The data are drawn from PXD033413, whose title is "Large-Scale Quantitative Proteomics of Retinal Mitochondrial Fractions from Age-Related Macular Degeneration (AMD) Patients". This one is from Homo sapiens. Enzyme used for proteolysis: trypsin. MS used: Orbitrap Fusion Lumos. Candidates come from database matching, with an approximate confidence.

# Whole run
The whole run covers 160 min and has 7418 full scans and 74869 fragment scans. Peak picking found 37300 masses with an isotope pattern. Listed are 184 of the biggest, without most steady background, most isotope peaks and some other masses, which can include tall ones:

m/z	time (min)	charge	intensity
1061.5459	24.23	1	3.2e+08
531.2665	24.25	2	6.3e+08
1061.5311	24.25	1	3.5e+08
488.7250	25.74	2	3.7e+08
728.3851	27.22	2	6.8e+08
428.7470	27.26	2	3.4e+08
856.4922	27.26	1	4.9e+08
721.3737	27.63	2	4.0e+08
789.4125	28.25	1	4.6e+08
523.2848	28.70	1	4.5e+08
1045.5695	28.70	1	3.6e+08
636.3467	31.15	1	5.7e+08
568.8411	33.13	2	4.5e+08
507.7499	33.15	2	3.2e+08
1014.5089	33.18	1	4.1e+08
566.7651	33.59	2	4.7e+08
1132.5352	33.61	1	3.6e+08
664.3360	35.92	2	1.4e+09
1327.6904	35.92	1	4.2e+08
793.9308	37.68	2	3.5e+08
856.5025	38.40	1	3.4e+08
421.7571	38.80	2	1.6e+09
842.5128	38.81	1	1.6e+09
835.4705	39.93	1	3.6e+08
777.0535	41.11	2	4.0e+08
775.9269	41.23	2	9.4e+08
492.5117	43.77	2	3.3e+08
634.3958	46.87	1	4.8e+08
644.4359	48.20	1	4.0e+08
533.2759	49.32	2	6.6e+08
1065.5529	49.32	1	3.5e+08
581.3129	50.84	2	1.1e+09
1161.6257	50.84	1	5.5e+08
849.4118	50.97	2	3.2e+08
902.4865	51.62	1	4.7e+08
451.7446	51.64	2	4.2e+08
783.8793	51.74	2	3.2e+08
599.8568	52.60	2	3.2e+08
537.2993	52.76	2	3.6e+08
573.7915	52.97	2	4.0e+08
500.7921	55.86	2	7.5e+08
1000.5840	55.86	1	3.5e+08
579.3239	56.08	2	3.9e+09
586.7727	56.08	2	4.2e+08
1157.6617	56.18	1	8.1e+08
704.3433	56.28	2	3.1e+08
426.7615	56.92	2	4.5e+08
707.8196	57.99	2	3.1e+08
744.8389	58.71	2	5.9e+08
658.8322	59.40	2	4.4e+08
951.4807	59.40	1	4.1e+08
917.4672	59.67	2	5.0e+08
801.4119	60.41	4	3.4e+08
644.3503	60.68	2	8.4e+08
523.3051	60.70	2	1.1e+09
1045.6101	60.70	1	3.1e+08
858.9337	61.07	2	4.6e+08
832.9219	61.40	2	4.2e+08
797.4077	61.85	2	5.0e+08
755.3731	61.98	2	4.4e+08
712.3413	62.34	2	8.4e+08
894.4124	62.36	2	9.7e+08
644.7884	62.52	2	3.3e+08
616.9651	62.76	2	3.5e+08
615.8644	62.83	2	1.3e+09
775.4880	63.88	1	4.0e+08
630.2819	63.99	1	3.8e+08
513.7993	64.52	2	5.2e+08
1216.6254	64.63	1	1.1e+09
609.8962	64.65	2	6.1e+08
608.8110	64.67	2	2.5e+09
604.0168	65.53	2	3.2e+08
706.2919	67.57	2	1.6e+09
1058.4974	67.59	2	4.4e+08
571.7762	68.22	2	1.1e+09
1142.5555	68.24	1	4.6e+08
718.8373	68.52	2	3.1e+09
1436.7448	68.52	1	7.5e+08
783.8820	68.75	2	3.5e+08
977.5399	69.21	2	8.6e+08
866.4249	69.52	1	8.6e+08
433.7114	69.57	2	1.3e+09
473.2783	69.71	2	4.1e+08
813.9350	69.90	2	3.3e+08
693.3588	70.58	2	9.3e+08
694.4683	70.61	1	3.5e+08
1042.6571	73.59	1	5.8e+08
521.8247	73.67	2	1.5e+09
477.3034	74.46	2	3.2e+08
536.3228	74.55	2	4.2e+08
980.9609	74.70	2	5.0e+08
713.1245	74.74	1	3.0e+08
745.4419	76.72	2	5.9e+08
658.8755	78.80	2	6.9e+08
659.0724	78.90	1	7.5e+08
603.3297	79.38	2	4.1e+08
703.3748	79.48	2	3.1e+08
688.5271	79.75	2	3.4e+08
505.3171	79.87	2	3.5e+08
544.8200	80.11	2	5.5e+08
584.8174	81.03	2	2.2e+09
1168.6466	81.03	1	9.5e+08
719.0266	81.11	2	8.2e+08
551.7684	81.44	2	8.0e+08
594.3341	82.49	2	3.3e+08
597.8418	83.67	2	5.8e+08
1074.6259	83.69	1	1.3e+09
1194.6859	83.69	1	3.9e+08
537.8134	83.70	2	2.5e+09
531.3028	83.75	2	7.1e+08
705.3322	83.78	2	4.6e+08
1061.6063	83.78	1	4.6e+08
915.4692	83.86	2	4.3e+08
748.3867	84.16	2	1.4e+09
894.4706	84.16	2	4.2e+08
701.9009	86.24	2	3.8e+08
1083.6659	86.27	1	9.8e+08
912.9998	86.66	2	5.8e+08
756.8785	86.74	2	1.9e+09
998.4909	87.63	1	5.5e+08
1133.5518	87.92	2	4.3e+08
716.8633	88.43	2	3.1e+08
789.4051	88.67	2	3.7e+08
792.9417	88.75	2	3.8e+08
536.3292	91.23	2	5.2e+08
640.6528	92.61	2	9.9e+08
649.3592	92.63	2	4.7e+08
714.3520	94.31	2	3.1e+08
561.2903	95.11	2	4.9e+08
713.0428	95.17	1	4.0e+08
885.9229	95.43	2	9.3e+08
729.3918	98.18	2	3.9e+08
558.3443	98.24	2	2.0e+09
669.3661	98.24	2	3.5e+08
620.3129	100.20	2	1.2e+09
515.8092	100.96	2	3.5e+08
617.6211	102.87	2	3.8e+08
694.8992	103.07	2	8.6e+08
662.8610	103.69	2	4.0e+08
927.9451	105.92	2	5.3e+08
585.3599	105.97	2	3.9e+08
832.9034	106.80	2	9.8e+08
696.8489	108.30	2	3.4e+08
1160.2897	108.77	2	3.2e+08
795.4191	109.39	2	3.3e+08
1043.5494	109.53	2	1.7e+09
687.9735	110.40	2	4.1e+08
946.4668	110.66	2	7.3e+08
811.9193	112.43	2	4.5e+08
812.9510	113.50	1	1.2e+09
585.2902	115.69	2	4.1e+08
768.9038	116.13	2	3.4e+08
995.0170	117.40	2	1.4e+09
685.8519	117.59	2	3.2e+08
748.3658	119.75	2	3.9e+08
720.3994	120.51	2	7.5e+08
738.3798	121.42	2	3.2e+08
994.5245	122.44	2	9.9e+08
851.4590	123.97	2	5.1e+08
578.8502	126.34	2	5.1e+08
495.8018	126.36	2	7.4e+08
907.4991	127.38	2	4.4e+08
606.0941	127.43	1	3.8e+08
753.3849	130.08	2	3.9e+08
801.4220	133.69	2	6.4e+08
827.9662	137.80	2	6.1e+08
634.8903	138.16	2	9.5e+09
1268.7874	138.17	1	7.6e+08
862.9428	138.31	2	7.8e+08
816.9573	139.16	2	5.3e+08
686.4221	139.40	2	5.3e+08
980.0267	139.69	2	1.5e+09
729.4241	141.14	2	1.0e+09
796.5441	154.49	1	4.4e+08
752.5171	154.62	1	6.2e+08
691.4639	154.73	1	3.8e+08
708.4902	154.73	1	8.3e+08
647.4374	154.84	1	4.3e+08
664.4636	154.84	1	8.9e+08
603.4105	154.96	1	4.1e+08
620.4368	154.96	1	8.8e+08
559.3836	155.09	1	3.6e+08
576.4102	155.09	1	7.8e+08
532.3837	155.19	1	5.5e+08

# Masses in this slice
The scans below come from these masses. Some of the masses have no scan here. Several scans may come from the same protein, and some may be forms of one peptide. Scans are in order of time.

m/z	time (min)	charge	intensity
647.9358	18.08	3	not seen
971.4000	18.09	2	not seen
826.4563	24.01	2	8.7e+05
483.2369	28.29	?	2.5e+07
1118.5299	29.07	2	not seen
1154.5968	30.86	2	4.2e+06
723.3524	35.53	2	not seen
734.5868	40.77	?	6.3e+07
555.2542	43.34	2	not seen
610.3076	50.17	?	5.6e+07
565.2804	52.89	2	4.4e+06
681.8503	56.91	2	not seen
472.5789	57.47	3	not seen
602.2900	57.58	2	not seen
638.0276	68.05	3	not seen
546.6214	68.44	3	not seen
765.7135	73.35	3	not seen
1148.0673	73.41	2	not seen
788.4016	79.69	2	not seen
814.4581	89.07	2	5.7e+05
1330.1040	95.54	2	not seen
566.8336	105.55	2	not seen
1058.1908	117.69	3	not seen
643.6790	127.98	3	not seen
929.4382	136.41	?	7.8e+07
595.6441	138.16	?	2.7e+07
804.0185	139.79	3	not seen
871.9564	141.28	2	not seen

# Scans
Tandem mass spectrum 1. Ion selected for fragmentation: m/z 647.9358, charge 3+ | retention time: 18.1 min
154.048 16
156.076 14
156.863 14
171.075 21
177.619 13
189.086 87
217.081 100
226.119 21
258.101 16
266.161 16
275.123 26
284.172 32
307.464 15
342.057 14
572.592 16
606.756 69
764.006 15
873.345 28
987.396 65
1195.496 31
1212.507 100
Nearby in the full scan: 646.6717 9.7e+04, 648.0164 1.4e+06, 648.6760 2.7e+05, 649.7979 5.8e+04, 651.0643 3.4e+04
Identified fragments:
* 189.086 = a_2
* 217.081 = b_2
* 226.119 = int. PQ
* 266.161 = y_2-H2O
* 284.172 = y_2
* 606.756 = y_10++
* 873.345 = y_7
* 987.396 = y_8
* 1212.507 = y_10
Candidates:
1. SEAGAEGGAPQNGC[Carbamidomethyl]QDEHK: 90%
Source protein: Adenylate cyclase type 9 (ADCY9, O60503)

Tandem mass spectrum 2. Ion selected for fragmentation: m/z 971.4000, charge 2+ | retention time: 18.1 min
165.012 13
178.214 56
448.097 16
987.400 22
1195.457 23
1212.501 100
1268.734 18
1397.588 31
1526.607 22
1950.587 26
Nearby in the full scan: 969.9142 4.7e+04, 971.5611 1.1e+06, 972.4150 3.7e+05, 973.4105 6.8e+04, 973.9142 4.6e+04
Identified fragments:
* 987.400 = y_8
* 1195.457 = y_10-NH3
* 1212.501 = y_10
* 1397.588 = y_13
* 1526.607 = y_14
Candidates:
1. SEAGAEGGAPQNGC[Carbamidomethyl]QDEHK: 60%
Source protein: Adenylate cyclase type 9 (ADCY9, O60503), if the peptide is right

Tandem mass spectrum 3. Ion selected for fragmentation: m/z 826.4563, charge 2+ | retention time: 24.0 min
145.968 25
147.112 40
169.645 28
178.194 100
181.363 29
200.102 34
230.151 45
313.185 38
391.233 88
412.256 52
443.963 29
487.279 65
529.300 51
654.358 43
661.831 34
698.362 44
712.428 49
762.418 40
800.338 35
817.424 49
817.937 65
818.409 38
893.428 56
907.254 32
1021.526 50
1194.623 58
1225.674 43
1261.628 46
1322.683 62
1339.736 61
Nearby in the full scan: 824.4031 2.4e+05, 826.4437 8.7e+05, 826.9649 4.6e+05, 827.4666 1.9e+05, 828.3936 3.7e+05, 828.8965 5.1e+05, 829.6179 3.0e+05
Identified fragments:
* 147.112 = y_1
* 200.102 = b_2
* 313.185 = b_3
* 487.279 = y_4
* 712.428 = y_6
* 762.418 = y_14++
* 817.937 = prec-NH3++
* 1225.674 = y_11
* 1322.683 = y_12-NH3
* 1339.736 = y_12
Candidates:
1. QALNSIQNAPKPDKK: 99%
Source protein: Sorting nexin-25 (SNX25, Q9H3E2)

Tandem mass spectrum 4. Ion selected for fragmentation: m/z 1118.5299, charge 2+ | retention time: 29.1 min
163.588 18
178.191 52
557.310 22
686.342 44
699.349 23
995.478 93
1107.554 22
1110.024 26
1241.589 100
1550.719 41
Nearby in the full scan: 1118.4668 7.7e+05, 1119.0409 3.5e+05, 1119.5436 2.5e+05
Identified fragments:
* 557.310 = b_5
* 686.342 = b_6
* 995.478 = b_9
* 1110.024 = prec-NH3++
* 1241.589 = y_14
* 1550.719 = y_17
Candidates:
1. RASLEEPPDGPSAGQATGPGEGR: 60%
Source protein: Phosphatidylserine synthase 2 (PTDSS2, Q9BVG9), if the peptide is right

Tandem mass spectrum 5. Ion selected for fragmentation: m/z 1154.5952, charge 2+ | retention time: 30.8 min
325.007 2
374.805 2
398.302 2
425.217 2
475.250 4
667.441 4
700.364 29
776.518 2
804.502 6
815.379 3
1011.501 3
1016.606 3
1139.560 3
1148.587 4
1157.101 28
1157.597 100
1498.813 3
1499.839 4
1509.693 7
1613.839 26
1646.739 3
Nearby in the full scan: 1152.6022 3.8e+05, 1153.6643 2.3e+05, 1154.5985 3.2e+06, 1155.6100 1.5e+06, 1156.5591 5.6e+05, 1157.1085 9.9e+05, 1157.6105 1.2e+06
Identified fragments:
* 700.364 = b_7
* 1139.560 = b_11
Candidates:
1. GKDLGTQNHTSELILSSPPGQK with an M+1 precursor: 30%
Source protein: Microtubule-associated tumor suppressor 1 (MTUS1, Q9ULD2), if the peptide is right

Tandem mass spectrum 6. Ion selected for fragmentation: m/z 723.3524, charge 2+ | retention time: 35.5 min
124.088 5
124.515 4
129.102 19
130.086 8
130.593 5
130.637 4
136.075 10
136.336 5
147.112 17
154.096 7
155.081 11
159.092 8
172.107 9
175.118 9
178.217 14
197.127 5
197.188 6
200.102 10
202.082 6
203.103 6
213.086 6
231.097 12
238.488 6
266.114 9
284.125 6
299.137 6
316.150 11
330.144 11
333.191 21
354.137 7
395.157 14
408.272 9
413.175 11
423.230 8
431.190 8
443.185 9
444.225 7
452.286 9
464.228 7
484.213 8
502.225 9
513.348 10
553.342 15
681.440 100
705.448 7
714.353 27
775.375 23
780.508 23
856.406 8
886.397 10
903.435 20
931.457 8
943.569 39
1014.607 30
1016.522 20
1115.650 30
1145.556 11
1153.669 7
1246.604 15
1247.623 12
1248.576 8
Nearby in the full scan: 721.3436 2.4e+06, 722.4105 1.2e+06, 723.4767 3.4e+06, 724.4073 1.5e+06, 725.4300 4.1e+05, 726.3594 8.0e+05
Identified fragments:
* 129.102 = y_1-H2O
* 130.086 = y_1-NH3
* 147.112 = y_1
* 159.092 = imm(W)
* 172.107 = a_2
* 200.102 = b_2
* 284.125 = b_3-NH3
* 333.191 = y_2
* 443.185 = int. NQAE
* 444.225 = y_3-H2O
* 714.353 = prec-H2O++
* 775.375 = y_6
* 886.397 = y_7-NH3
* 903.435 = y_7
* 1016.522 = y_8
* 1145.556 = y_9
* 1246.604 = y_10
Candidates:
1. QATELQNQAEWK: 99%
Source protein: WD repeat-containing protein 91 (WDR91, A4D1P6)

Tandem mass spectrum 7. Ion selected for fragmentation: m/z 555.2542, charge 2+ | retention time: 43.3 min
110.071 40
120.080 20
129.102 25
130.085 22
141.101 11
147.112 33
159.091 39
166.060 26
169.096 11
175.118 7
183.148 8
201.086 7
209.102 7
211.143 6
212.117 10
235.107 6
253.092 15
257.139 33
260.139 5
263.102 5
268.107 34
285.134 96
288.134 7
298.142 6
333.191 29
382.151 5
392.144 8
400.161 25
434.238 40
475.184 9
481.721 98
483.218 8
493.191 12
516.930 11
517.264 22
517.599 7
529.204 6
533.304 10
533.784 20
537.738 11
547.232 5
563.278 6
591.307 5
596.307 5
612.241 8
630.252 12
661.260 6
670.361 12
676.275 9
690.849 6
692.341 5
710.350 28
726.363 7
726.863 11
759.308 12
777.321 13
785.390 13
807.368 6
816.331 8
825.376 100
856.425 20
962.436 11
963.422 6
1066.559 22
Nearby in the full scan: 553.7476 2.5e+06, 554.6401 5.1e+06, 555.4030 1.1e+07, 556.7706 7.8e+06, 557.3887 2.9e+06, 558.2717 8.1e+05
Identified fragments:
* 110.071 = imm(H)
* 120.080 = imm(F)
* 129.102 = y_1-H2O
* 130.085 = y_1-NH3
* 147.112 = y_1
* 159.091 = imm(W)
* 235.107 = int. DF-CO
* 253.092 = int. HD
* 257.139 = a_2
* 260.139 = int. TW-CO
* 263.102 = int. DF
* 285.134 = b_2
* 288.134 = int. TW
* 333.191 = y_2
* 382.151 = b_3-H2O
* 392.144 = int. DFE
* 400.161 = b_3
* 434.238 = y_3
* 481.721 = y_7++
* 493.191 = int. DFET
* 529.204 = int. HDFE
* 547.232 = b_4
* 563.278 = y_4
* 676.275 = b_5
* 692.341 = y_5-H2O
* 710.350 = y_5
* 759.308 = b_6-H2O
* 777.321 = b_6
* 807.368 = y_6-H2O
* 825.376 = y_6
* 962.436 = y_7
Candidates:
1. FHDFETWK: 99%
Source protein: Chloride channel CLIC-like protein 1 (CLCC1, Q96S66)
Probable co-eluting peptide: IPAEANPLADHVSATR [z=3] - y_1 175.118, b_2 211.143, y_5 533.304, b_6 596.307, y_6 670.361, y_7 785.390, y_8 856.425, y_10 1066.559

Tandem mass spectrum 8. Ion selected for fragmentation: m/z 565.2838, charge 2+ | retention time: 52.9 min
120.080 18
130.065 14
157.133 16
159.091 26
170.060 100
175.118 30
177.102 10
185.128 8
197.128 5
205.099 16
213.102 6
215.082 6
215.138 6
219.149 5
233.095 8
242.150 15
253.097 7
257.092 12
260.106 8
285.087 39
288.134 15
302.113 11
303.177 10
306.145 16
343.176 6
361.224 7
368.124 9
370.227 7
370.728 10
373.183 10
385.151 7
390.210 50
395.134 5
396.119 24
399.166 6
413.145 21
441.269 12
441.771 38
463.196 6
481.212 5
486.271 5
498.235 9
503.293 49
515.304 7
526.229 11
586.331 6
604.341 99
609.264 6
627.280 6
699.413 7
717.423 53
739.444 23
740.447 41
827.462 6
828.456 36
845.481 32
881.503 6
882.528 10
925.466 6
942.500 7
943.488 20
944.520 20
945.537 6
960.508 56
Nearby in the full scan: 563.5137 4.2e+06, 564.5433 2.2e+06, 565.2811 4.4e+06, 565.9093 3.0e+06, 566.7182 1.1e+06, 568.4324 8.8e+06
Identified fragments: none
Candidates: no confident match

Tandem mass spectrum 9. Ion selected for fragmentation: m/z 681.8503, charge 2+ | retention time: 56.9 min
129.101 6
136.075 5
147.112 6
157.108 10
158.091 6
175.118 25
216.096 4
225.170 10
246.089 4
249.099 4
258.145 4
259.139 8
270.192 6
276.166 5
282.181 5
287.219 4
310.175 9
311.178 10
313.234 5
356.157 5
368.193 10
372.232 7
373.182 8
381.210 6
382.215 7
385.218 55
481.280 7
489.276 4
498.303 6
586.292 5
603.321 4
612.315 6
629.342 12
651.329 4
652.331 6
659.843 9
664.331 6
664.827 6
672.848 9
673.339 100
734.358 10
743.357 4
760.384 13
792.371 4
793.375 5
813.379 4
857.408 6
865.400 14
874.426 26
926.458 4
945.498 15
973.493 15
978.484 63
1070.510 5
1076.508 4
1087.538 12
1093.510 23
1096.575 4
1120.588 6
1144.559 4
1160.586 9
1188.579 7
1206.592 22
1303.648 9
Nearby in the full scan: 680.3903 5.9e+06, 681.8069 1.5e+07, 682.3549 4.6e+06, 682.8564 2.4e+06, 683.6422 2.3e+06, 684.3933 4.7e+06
Identified fragments:
* 157.108 = y_1-H2O
* 158.091 = y_1-NH3
* 175.118 = y_1
* 216.096 = int. NT
* 246.089 = int. MN
* 259.139 = y_2-NH3
* 270.192 = b_2
* 276.166 = y_2
* 368.193 = b_3-NH3
* 373.182 = y_3-NH3
* 385.218 = b_3
* 481.280 = b_4-NH3
* 489.276 = y_4
* 498.303 = b_4
* 586.292 = y_5-NH3
* 603.321 = y_5
* 612.315 = b_5-NH3
* 629.342 = b_5
* 672.848 = prec-H2O++
* 673.339 = prec-NH3++
* 734.358 = y_6
* 743.357 = b_6-NH3
* 760.384 = b_6
* 865.400 = y_7
* 874.426 = b_7
* 945.498 = a_8
* 973.493 = b_8
* 978.484 = y_8
* 1070.510 = b_9-NH3
* 1087.538 = b_9
* 1093.510 = y_9
* 1160.586 = a_10
* 1188.579 = b_10
* 1206.592 = y_10
Candidates:
1. RLDLMMNVNTR: 99%
Source protein: Hydroxysteroid dehydrogenase-like protein 2 (HSDL2, Q6YN16)

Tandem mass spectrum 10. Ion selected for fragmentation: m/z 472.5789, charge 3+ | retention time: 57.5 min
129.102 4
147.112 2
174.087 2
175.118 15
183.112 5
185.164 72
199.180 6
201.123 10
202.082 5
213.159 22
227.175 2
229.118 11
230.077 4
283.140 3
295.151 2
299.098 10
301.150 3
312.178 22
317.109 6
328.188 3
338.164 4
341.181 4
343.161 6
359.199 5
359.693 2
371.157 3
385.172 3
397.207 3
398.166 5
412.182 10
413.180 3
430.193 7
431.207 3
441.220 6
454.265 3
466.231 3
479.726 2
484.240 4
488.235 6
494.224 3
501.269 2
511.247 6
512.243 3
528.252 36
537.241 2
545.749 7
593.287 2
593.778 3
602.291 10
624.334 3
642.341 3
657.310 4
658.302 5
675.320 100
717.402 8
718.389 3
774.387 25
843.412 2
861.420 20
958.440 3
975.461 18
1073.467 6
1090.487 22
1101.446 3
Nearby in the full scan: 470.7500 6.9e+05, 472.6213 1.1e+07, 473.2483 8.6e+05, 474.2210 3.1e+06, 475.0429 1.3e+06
Identified fragments:
* 174.087 = int. NS-CO
* 175.118 = y_1
* 185.164 = a_2
* 201.123 = int. LD-CO
* 202.082 = int. NS
* 213.159 = b_2
* 229.118 = int. LD
* 230.077 = int. DN
* 283.140 = int. NSV-H2O
* 295.151 = y_2-NH3
* 299.098 = int. DNS-H2O
* 301.150 = int. NSV
* 312.178 = y_2
* 317.109 = int. DNS
* 328.188 = int. VLD
* 338.164 = y_5++
* 343.161 = int. LDN
* 430.193 = int. LDNS
* 441.220 = y_3
* 479.726 = y_8-NH3++
* 488.235 = y_8++
* 528.252 = y_4
* 545.749 = y_9++
* 593.287 = y_10-H2O++
* 593.778 = y_10-NH3++
* 602.291 = y_10++
* 624.334 = b_6-H2O
* 642.341 = b_6
* 657.310 = y_5-H2O
* 675.320 = y_5
* 774.387 = y_6
* 843.412 = y_7-H2O
* 861.420 = y_7
* 958.440 = y_8-NH3
* 975.461 = y_8
* 1073.467 = y_9-NH3
* 1090.487 = y_9
Candidates:
1. IVLDNSVFSEHR: 99%
Source protein: Clathrin heavy chain 1 (CLTC, Q00610) (or a close relative)

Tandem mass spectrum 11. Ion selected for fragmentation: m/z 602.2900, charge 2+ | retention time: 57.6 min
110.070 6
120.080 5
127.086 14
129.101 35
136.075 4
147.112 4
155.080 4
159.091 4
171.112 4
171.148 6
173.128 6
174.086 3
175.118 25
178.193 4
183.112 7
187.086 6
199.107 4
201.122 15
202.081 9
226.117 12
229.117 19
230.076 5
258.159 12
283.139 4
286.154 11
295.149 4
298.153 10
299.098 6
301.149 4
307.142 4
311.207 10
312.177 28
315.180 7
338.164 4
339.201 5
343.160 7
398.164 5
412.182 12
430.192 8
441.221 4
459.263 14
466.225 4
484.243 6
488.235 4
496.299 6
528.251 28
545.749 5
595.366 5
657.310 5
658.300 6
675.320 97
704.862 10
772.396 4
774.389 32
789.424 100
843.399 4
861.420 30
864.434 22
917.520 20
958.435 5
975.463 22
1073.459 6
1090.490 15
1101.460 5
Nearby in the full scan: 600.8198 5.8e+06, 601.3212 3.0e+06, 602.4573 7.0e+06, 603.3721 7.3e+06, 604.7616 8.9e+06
Relative to scan 10, this peptide measures about 212.15 Da lighter. The peaks in common include that scan's y_5, y_5++, y_6, y_7, y_8, y_8++, y_9 and y_9++. Moved by the same mass: that scan's b_6 to 430.192 (b_4 here).
Identified fragments:
* 110.070 = imm(H)
* 120.080 = imm(F)
* 174.086 = int. NS-CO
* 175.118 = y_1
* 201.122 = a_2
* 202.081 = int. NS
* 229.117 = b_2
* 230.076 = int. DN
* 283.139 = int. NSV-H2O
* 295.149 = y_2-NH3
* 301.149 = int. NSV
* 312.177 = y_2
* 338.164 = y_5++
* 343.160 = b_3
* 412.182 = b_4-H2O
* 430.192 = b_4
* 441.221 = y_3
* 488.235 = y_8++
* 528.251 = y_4
* 545.749 = y_9++
* 657.310 = y_5-H2O
* 675.320 = y_5
* 774.389 = y_6
* 861.420 = y_7
* 958.435 = y_8-NH3
* 975.463 = y_8
* 1073.459 = y_9-NH3
* 1090.490 = y_9
Candidates:
1. LDNSVFSEHR: 99%
Source protein: Clathrin heavy chain 1 (CLTC, Q00610) (or a close relative)

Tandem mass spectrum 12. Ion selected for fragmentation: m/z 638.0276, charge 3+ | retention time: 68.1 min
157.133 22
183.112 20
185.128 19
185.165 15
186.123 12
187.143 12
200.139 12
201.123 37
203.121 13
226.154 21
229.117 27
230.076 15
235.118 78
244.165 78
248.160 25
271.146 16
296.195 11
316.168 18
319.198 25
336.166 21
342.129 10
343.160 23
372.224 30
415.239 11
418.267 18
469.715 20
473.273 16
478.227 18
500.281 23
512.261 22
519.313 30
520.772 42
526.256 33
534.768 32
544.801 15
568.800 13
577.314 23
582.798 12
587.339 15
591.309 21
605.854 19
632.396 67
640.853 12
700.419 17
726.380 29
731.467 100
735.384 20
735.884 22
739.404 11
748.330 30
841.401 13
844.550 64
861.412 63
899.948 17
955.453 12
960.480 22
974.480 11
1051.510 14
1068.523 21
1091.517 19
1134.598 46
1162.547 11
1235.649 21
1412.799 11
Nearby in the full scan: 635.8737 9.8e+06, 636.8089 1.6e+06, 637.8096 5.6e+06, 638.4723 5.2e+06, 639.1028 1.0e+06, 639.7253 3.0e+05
Identified fragments:
* 186.123 = b_2
* 200.139 = int. AK
* 201.123 = y_4-NH3++
* 226.154 = int. KP
* 230.076 = int. DN
* 248.160 = y_2
* 319.198 = y_3
* 342.129 = int. PED
* 343.160 = int. DNL
* 418.267 = y_4
* 469.715 = b_9-NH3++
* 478.227 = b_9++
* 500.281 = b_5
* 519.313 = y_5
* 526.256 = b_10-NH3++
* 534.768 = b_10++
* 582.798 = b_11-NH3++
* 591.309 = b_11++
* 632.396 = y_6
* 640.853 = b_12++
* 726.380 = b_7
* 731.467 = y_7
* 739.404 = b_14-NH3++
* 841.401 = b_8
* 844.550 = y_8
* 955.453 = b_9
* 1051.510 = b_10-NH3
* 1068.523 = b_10
* 1412.799 = y_13
Candidates:
1. KGDAKPEDNLLVLTVATK: 99%
Source protein: Procollagen-lysine,2-oxoglutarate 5-dioxygenase 1 (PLOD1, Q02809)

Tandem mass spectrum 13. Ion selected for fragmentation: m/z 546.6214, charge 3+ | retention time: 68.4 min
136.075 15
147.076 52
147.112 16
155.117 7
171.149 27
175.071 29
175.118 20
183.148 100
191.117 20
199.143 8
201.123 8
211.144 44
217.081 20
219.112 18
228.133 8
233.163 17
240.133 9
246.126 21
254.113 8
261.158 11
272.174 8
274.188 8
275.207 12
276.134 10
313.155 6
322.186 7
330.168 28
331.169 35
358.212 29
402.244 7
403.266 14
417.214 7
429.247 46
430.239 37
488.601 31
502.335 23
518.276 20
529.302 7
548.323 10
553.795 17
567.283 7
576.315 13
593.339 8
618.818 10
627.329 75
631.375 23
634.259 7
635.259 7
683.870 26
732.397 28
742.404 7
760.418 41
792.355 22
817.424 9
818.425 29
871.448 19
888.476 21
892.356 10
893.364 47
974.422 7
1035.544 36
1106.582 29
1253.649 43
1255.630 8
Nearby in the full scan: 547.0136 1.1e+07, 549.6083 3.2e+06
Identified fragments:
* 147.076 = a_2
* 147.112 = y_1
* 175.071 = b_2
* 183.148 = int. PI-CO
* 191.117 = int. FA-CO
* 211.144 = int. PI
* 219.112 = int. FA
* 228.133 = int. VQ
* 233.163 = int. IF-CO
* 254.113 = b_3-H2O
* 261.158 = int. IF
* 275.207 = y_2
* 276.134 = int. FQ
* 358.212 = int. PIF
* 403.266 = y_3
* 429.247 = int. PIFA
* 488.601 = y_12+++
* 502.335 = y_4
* 518.276 = y_8++
* 553.795 = y_9++
* 576.315 = int. PIFAF
* 618.818 = y_10-NH3++
* 627.329 = y_10++
* 631.375 = y_5
* 683.870 = y_11++
* 732.397 = y_12++
* 742.404 = y_6-H2O
* 760.418 = y_6
* 871.448 = y_7-NH3
* 888.476 = y_7
* 1035.544 = y_8
* 1106.582 = y_9
* 1253.649 = y_10
Candidates:
1. SSPIFAFQEEVQKK: 99%
Source protein: Lysosomal proton-coupled steroid conjugate and bile acid symporter SLC46A3 (SLC46A3, Q7Z3Q1)

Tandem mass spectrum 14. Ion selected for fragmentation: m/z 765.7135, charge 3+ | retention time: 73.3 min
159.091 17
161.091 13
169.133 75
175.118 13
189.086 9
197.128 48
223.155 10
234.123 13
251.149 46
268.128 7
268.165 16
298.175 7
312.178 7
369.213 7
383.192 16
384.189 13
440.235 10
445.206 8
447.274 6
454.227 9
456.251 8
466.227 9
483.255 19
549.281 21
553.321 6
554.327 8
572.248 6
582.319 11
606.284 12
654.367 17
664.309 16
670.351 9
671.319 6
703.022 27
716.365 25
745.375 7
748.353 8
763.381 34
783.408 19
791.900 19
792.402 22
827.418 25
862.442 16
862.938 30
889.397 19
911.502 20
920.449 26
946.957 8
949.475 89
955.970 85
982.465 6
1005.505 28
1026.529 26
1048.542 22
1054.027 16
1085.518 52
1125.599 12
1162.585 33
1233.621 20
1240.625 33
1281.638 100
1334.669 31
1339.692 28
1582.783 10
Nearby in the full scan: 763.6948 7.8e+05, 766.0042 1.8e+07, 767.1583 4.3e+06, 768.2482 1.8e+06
Identified fragments:
* 159.091 = imm(W)
* 161.091 = a_2
* 175.118 = y_1
* 189.086 = b_2
* 268.128 = b_3-H2O
* 268.165 = int. PVA
* 312.178 = y_2
* 383.192 = int. PVAD
* 440.235 = y_3
* 454.227 = int. PVADA
* 553.321 = y_4
* 654.367 = y_5
* 670.351 = y_11++
* 703.022 = y_19+++
* 748.353 = b_15-NH3++
* 783.408 = y_6
* 791.900 = y_13++
* 792.402 = y_13++ M+1
* 827.418 = y_14++
* 862.938 = y_15++
* 911.502 = y_7
* 920.449 = y_16++
* 946.957 = y_17-H2O++
* 955.970 = y_17++
* 1005.505 = y_18++
* 1026.529 = y_8
* 1054.027 = y_19++
* 1125.599 = y_9
* 1240.625 = y_10
* 1339.692 = y_11
* 1582.783 = y_13
Candidates:
1. TSPVADAAGWVDVDKETLQHR: 99%
Source protein: Sulfide:quinone oxidoreductase, mitochondrial (SQOR, Q9Y6N5)
Probable co-eluting peptide: VPTANVSVVDLTC[Carbamidomethyl]R [z=2] - b_2 197.128, b_3 298.175, b_4 369.213, b_5 483.255, y_4 549.281, b_6 582.319, y_5 664.309, y_7 862.442, y_8 949.475, y_9 1048.542, y_10 1162.585, y_11 1233.621, y_12 1334.669

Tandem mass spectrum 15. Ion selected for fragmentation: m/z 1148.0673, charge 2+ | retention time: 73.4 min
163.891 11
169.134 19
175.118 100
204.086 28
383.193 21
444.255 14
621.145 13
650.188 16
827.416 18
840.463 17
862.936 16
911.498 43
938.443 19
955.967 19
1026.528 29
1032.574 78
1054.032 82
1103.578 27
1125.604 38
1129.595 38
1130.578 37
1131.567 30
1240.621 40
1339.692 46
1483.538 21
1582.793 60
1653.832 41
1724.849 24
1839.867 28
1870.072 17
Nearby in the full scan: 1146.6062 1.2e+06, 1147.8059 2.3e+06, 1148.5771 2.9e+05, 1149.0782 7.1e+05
Same neutral mass as scan 14, in a different charge state and at about the same time. The peaks in common include that scan's y_9, y_10, y_11, y_13, y_14++, y_15++, y_17++ and y_19++.
Identified fragments:
* 175.118 = y_1
* 383.193 = int. PVAD
* 827.416 = y_14++
* 862.936 = y_15++
* 911.498 = y_7
* 955.967 = y_17++
* 1026.528 = y_8
* 1054.032 = y_19++
* 1125.604 = y_9
* 1240.621 = y_10
* 1339.692 = y_11
* 1582.793 = y_13
* 1653.832 = y_14
* 1724.849 = y_15
Candidates:
1. TSPVADAAGWVDVDKETLQHR: 99%
Source protein: Sulfide:quinone oxidoreductase, mitochondrial (SQOR, Q9Y6N5)

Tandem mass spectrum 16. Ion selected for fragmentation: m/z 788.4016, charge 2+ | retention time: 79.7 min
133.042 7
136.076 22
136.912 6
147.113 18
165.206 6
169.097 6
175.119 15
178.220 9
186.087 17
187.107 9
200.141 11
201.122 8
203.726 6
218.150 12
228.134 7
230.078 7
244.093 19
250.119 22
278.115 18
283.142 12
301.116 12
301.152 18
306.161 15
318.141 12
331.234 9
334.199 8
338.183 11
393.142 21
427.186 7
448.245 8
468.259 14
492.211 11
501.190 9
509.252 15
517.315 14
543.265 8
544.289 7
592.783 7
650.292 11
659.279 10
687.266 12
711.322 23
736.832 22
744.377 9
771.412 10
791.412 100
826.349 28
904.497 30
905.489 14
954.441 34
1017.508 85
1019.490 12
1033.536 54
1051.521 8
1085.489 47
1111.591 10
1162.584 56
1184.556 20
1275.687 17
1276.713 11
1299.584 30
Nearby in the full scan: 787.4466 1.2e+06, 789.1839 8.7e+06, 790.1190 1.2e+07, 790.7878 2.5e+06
Identified fragments:
* 136.076 = imm(Y)
* 169.097 = b_2-H2O
* 175.119 = y_1
* 187.107 = b_2
* 283.142 = b_3-H2O
* 301.152 = b_3
* 338.183 = y_2
* 791.412 = y_6
* 904.497 = y_7
* 1033.536 = y_8
* 1162.584 = y_9
Candidates:
1. VSNLEELPLNEYR: 99%
Source protein: Ferroptosis suppressor protein 1 (AIFM2, Q9BRQ8)

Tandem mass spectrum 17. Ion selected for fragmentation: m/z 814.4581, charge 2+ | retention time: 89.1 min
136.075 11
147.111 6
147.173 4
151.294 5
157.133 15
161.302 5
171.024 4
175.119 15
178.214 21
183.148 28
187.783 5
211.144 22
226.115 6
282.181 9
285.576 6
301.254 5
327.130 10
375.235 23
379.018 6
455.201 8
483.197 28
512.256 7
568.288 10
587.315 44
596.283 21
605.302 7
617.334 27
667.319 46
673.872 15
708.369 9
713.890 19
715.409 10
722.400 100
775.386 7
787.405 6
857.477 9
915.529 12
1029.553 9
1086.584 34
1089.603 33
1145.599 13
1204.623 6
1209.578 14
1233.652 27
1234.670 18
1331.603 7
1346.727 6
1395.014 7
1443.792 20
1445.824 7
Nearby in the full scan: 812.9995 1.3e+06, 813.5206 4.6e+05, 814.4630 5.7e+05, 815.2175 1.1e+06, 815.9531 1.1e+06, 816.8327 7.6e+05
Identified fragments:
* 157.133 = a_2
* 175.119 = y_1
* 183.148 = int. IP-CO
* 211.144 = int. IP
* 282.181 = b_3
* 375.235 = y_3
* 587.315 = y_5
* 617.334 = y_11++
* 673.872 = y_12++
* 713.890 = y_13-NH3++
* 715.409 = y_6
* 722.400 = y_13++
* 915.529 = y_8
* 1029.553 = y_9
* 1086.584 = y_10
* 1233.652 = y_11
* 1346.727 = y_12
* 1443.792 = y_13
Candidates:
1. AIPLFGNSLKPDSLR: 99%
Source protein: Aldo-keto reductase family 7 member A3 (AKR7A3, O95154)

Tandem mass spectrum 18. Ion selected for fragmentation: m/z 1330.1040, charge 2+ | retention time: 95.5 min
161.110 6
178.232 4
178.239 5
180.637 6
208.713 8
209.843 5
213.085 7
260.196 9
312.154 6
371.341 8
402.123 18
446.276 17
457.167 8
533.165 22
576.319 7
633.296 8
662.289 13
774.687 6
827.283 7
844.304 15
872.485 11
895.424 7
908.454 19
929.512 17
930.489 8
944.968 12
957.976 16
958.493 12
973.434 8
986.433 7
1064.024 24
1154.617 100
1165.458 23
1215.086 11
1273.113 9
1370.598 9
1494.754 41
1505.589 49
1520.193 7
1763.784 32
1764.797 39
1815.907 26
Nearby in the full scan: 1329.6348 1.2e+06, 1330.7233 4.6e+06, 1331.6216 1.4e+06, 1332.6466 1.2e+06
Identified fragments:
* 213.085 = int. PD
* 260.196 = y_2
* 312.154 = int. PDV
* 402.123 = b_4
* 446.276 = y_3
* 533.165 = b_5
* 633.296 = int. PDVPSH
* 662.289 = int. PSHPQD
* 827.283 = b_8-NH3
* 844.304 = b_8
* 872.485 = y_7
* 908.454 = y_16++
* 929.512 = y_8
* 957.976 = y_17++
* 1064.024 = y_19++
* 1154.617 = y_10
* 1165.458 = b_11
* 1215.086 = y_22++
* 1494.754 = y_13
* 1505.589 = b_14
* 1815.907 = y_16
Candidates:
1. DDGNMPDVPSHPQDPQGPSLEWLK: 90%
Source protein: NADH dehydrogenase [ubiquinone] 1 alpha subcomplex subunit 3 (NDUFA3, O95167)

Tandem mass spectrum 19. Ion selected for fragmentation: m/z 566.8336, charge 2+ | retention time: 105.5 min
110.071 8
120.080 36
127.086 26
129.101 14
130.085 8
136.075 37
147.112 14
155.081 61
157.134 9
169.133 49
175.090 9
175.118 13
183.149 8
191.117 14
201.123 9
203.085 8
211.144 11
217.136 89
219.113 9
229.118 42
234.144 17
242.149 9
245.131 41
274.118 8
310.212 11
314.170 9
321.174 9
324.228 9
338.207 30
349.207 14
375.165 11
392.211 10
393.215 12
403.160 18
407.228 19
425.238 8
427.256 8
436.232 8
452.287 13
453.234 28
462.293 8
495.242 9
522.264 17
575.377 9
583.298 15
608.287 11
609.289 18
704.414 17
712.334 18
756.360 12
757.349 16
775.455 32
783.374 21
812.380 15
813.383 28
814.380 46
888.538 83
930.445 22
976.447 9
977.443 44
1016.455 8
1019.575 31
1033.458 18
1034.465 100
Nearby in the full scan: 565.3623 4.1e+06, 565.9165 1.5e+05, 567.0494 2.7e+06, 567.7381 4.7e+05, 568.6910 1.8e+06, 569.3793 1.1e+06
Identified fragments:
* 129.101 = y_1-H2O
* 130.085 = y_1-NH3
* 147.112 = y_1
* 217.136 = a_2
* 245.131 = b_2
* 314.170 = int. LAE
* 349.207 = y_3
* 427.256 = int. LAEI
* 462.293 = y_4
* 575.377 = y_5
* 704.414 = y_6
* 775.455 = y_7
* 888.538 = y_8
* 1019.575 = y_9
Candidates:
1. IMLAEILTTK: 99%
Source protein: Sorting nexin-25 (SNX25, Q9H3E2)

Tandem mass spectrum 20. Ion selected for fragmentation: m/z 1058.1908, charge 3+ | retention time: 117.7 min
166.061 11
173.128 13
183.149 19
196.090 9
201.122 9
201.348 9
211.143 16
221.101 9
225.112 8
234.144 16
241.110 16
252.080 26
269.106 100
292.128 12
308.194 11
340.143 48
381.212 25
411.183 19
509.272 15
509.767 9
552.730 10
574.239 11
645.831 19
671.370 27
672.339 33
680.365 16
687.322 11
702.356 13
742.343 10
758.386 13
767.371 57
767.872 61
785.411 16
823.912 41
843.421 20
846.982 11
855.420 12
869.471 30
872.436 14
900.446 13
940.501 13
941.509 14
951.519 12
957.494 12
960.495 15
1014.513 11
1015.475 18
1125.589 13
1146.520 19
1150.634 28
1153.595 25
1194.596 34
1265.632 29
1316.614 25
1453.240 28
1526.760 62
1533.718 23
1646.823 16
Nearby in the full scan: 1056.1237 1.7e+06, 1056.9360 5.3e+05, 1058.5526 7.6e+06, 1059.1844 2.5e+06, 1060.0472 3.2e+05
Identified fragments:
* 183.149 = int. LP-CO
* 211.143 = int. LP
* 234.144 = y_2
* 241.110 = a_2
* 269.106 = b_2
* 292.128 = int. YQ
* 340.143 = b_3
* 381.212 = y_3
* 411.183 = b_4
* 509.272 = y_4
* 574.239 = b_5
* 645.831 = b_12++
* 672.339 = y_5
* 687.322 = b_6
* 767.371 = b_14++
* 767.872 = b_14++ M+1
* 785.411 = y_6
* 823.912 = b_15++
* 843.421 = b_7
* 872.436 = b_16++
* 900.446 = y_7
* 957.494 = b_18++
* 1014.513 = y_27+++
* 1015.475 = y_8
* 1146.520 = y_9
* 1153.595 = b_11
* 1194.596 = b_22++
* 1316.614 = y_11
* 1526.760 = y_13
* 1533.718 = b_14
* 1646.823 = b_15
Candidates:
1. MHAAYIRPGGVHQDLPLGLMDDIYQFSK: 99%
Source protein: NADH dehydrogenase [ubiquinone] iron-sulfur protein 2, mitochondrial (NDUFS2, O75306)

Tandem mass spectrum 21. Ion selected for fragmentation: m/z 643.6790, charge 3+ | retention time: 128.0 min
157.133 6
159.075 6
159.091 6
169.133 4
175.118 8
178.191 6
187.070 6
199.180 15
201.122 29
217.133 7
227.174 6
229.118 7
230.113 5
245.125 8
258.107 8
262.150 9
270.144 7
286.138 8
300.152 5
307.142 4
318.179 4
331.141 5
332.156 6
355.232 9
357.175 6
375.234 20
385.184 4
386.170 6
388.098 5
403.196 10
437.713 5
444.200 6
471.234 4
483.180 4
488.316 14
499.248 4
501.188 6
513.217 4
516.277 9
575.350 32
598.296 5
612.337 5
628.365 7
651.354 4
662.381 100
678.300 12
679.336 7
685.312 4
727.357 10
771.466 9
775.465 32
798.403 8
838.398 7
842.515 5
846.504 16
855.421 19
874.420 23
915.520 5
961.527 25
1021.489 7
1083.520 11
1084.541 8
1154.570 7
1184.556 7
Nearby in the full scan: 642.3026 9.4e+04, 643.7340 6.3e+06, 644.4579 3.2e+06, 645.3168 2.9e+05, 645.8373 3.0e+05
Identified fragments:
* 159.075 = int. DA-CO
* 175.118 = y_1
* 187.070 = int. DA
* 199.180 = a_2
* 201.122 = int. LS
* 227.174 = b_2
* 230.113 = int. QE-CO
* 245.125 = y_2-NH3
* 258.107 = int. QE
* 262.150 = y_2
* 286.138 = int. GLD
* 300.152 = int. LDA
* 355.232 = b_3
* 357.175 = int. DAGL
* 375.234 = y_3
* 488.316 = y_4
* 499.248 = int. IQEQ
* 575.350 = y_5
* 612.337 = b_5
* 662.381 = y_6
* 727.357 = b_6
* 775.465 = y_7
* 798.403 = b_7
* 838.398 = b_8-NH3
* 846.504 = y_8
* 855.421 = b_8
* 961.527 = y_9
* 1083.520 = b_10
* 1154.570 = b_11
Candidates:
1. IIQEQDAGLDALSSIISR: 99%
Source protein: Syntaxin-8 (STX8, Q9UNK0)
Probable co-eluting peptide: DIPFSAIYFPVYAHC[Carbamidomethyl]K [z=3] - b_2 229.118, y_2 307.142, y_3 444.200, y_5 678.300, y_7 874.420, y_8 1021.489, y_9 1184.556

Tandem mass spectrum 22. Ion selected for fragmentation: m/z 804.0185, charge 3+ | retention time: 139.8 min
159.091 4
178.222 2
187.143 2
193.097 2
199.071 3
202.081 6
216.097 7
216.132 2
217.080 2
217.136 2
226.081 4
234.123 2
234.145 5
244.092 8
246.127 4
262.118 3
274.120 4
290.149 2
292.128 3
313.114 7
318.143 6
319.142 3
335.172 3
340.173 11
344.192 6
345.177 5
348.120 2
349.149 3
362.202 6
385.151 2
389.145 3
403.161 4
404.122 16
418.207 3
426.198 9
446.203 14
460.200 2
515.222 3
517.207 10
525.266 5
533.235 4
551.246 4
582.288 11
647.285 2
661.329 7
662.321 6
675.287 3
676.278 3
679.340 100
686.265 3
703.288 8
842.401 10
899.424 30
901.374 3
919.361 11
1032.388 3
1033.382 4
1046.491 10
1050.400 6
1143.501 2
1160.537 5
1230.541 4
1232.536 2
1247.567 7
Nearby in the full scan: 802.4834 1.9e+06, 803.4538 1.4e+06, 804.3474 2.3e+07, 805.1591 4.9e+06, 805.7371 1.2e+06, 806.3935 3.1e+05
Identified fragments:
* 159.091 = imm(W)
* 199.071 = int. TD-H2O
* 202.081 = int. SN
* 216.097 = a_2
* 216.132 = y_2-H2O
* 217.080 = int. TD
* 226.081 = b_2-H2O
* 234.123 = int. NF-CO
* 234.145 = y_2
* 244.092 = b_2
* 246.127 = int. C[Carbamidomethyl]L-CO
* 262.118 = int. NF
* 274.120 = int. C[Carbamidomethyl]L
* 292.128 = int. YQ
* 318.143 = int. GYP
* 319.142 = int. NFG
* 340.173 = y_6++
* 344.192 = y_3-H2O
* 345.177 = y_3-NH3
* 348.120 = int. TDM
* 349.149 = int. SNF
* 362.202 = y_3
* 385.151 = int. EC[Carbamidomethyl]L-H2O
* 403.161 = int. EC[Carbamidomethyl]L
* 404.122 = b_3
* 446.203 = int. MLSN
* 460.200 = int. C[Carbamidomethyl]LW
* 517.207 = b_4
* 525.266 = y_4
* 533.235 = int. PGYQS
* 582.288 = y_5
* 661.329 = y_6-H2O
* 675.287 = a_5
* 679.340 = y_6
* 686.265 = b_5-NH3
* 703.288 = b_5
* 842.401 = y_7
* 899.424 = y_8
* 919.361 = b_7
* 1032.388 = b_8-H2O
* 1033.382 = b_8-NH3
* 1046.491 = y_9
* 1050.400 = b_8
* 1143.501 = y_10-NH3
* 1160.537 = y_10
* 1230.541 = y_11-NH3
* 1247.567 = y_11
Candidates:
1. NEC[Carbamidomethyl]LWTDMLSNFGYPGYQSK: 99%
Source protein: Metalloproteinase inhibitor 3 (TIMP3, P35625)

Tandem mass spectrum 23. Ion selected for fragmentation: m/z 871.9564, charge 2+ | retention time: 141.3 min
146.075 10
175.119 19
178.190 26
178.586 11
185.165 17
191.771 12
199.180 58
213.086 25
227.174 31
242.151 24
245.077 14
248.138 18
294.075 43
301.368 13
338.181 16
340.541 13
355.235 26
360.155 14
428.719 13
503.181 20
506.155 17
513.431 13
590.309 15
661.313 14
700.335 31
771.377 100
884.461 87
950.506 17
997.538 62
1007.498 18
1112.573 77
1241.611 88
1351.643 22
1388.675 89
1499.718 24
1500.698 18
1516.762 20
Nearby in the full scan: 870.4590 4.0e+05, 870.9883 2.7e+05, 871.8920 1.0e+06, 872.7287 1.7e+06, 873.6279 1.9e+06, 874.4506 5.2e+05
Identified fragments:
* 175.119 = y_1
* 199.180 = a_2
* 227.174 = b_2
* 242.151 = int. LQ
* 245.077 = int. ED
* 338.181 = y_2
* 355.235 = b_3
* 700.335 = y_5
* 771.377 = y_6
* 884.461 = y_7
* 997.538 = y_8
* 1112.573 = y_9
* 1241.611 = y_10
* 1388.675 = y_11
* 1499.718 = y_12-NH3
* 1516.762 = y_12
Candidates:
1. ILQFEDILANTFYR: 99%
Source protein: Sorting nexin-25 (SNX25, Q9H3E2)

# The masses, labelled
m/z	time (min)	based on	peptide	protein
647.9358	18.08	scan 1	SEAGAEGGAPQNGC[Carbamidomethyl]QDEHK	ADCY9
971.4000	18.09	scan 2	SEAGAEGGAPQNGC[Carbamidomethyl]QDEHK (uncertain)	ADCY9, if the peptide is right
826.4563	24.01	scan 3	QALNSIQNAPKPDKK	SNX25
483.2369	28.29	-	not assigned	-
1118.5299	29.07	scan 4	RASLEEPPDGPSAGQATGPGEGR (uncertain)	PTDSS2, if the peptide is right
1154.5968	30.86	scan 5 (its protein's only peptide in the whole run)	GKDLGTQNHTSELILSSPPGQK with an M+1 precursor (only a guess)	MTUS1, if the peptide is right (rests on one peptide)
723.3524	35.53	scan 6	QATELQNQAEWK	WDR91
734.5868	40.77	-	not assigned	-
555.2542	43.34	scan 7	FHDFETWK	CLCC1
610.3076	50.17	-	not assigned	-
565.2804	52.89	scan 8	not assigned	-
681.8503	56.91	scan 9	RLDLMMNVNTR	HSDL2
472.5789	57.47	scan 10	IVLDNSVFSEHR	CLTC (or a close relative)
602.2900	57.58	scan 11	LDNSVFSEHR	CLTC (or a close relative)
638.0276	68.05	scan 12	KGDAKPEDNLLVLTVATK	PLOD1
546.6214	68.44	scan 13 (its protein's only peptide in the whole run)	SSPIFAFQEEVQKK	SLC46A3 (rests on one peptide)
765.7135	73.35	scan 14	TSPVADAAGWVDVDKETLQHR	SQOR
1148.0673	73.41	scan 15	TSPVADAAGWVDVDKETLQHR	SQOR
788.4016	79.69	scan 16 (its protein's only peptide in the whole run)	VSNLEELPLNEYR	AIFM2 (rests on one peptide)
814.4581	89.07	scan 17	AIPLFGNSLKPDSLR	AKR7A3
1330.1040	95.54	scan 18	DDGNMPDVPSHPQDPQGPSLEWLK	NDUFA3
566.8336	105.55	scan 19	IMLAEILTTK	SNX25
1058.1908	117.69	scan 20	MHAAYIRPGGVHQDLPLGLMDDIYQFSK	NDUFS2
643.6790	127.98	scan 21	IIQEQDAGLDALSSIISR	STX8
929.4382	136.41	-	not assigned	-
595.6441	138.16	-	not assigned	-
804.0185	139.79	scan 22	NEC[Carbamidomethyl]LWTDMLSNFGYPGYQSK	TIMP3
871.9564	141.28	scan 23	ILQFEDILANTFYR	SNX25

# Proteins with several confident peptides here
- Scans 3, 19 and 23: 3 peptides of Sorting nexin-25 (SNX25, Q9H3E2). These scans cover residues 128-137, 285-298 and 460-474 of its 840 residues.
- Scans 10 and 11: 2 peptides of Clathrin heavy chain 1 (CLTC, Q00610). These scans cover residues 1011-1022 of its 1675 residues. Each could also come from a close relative.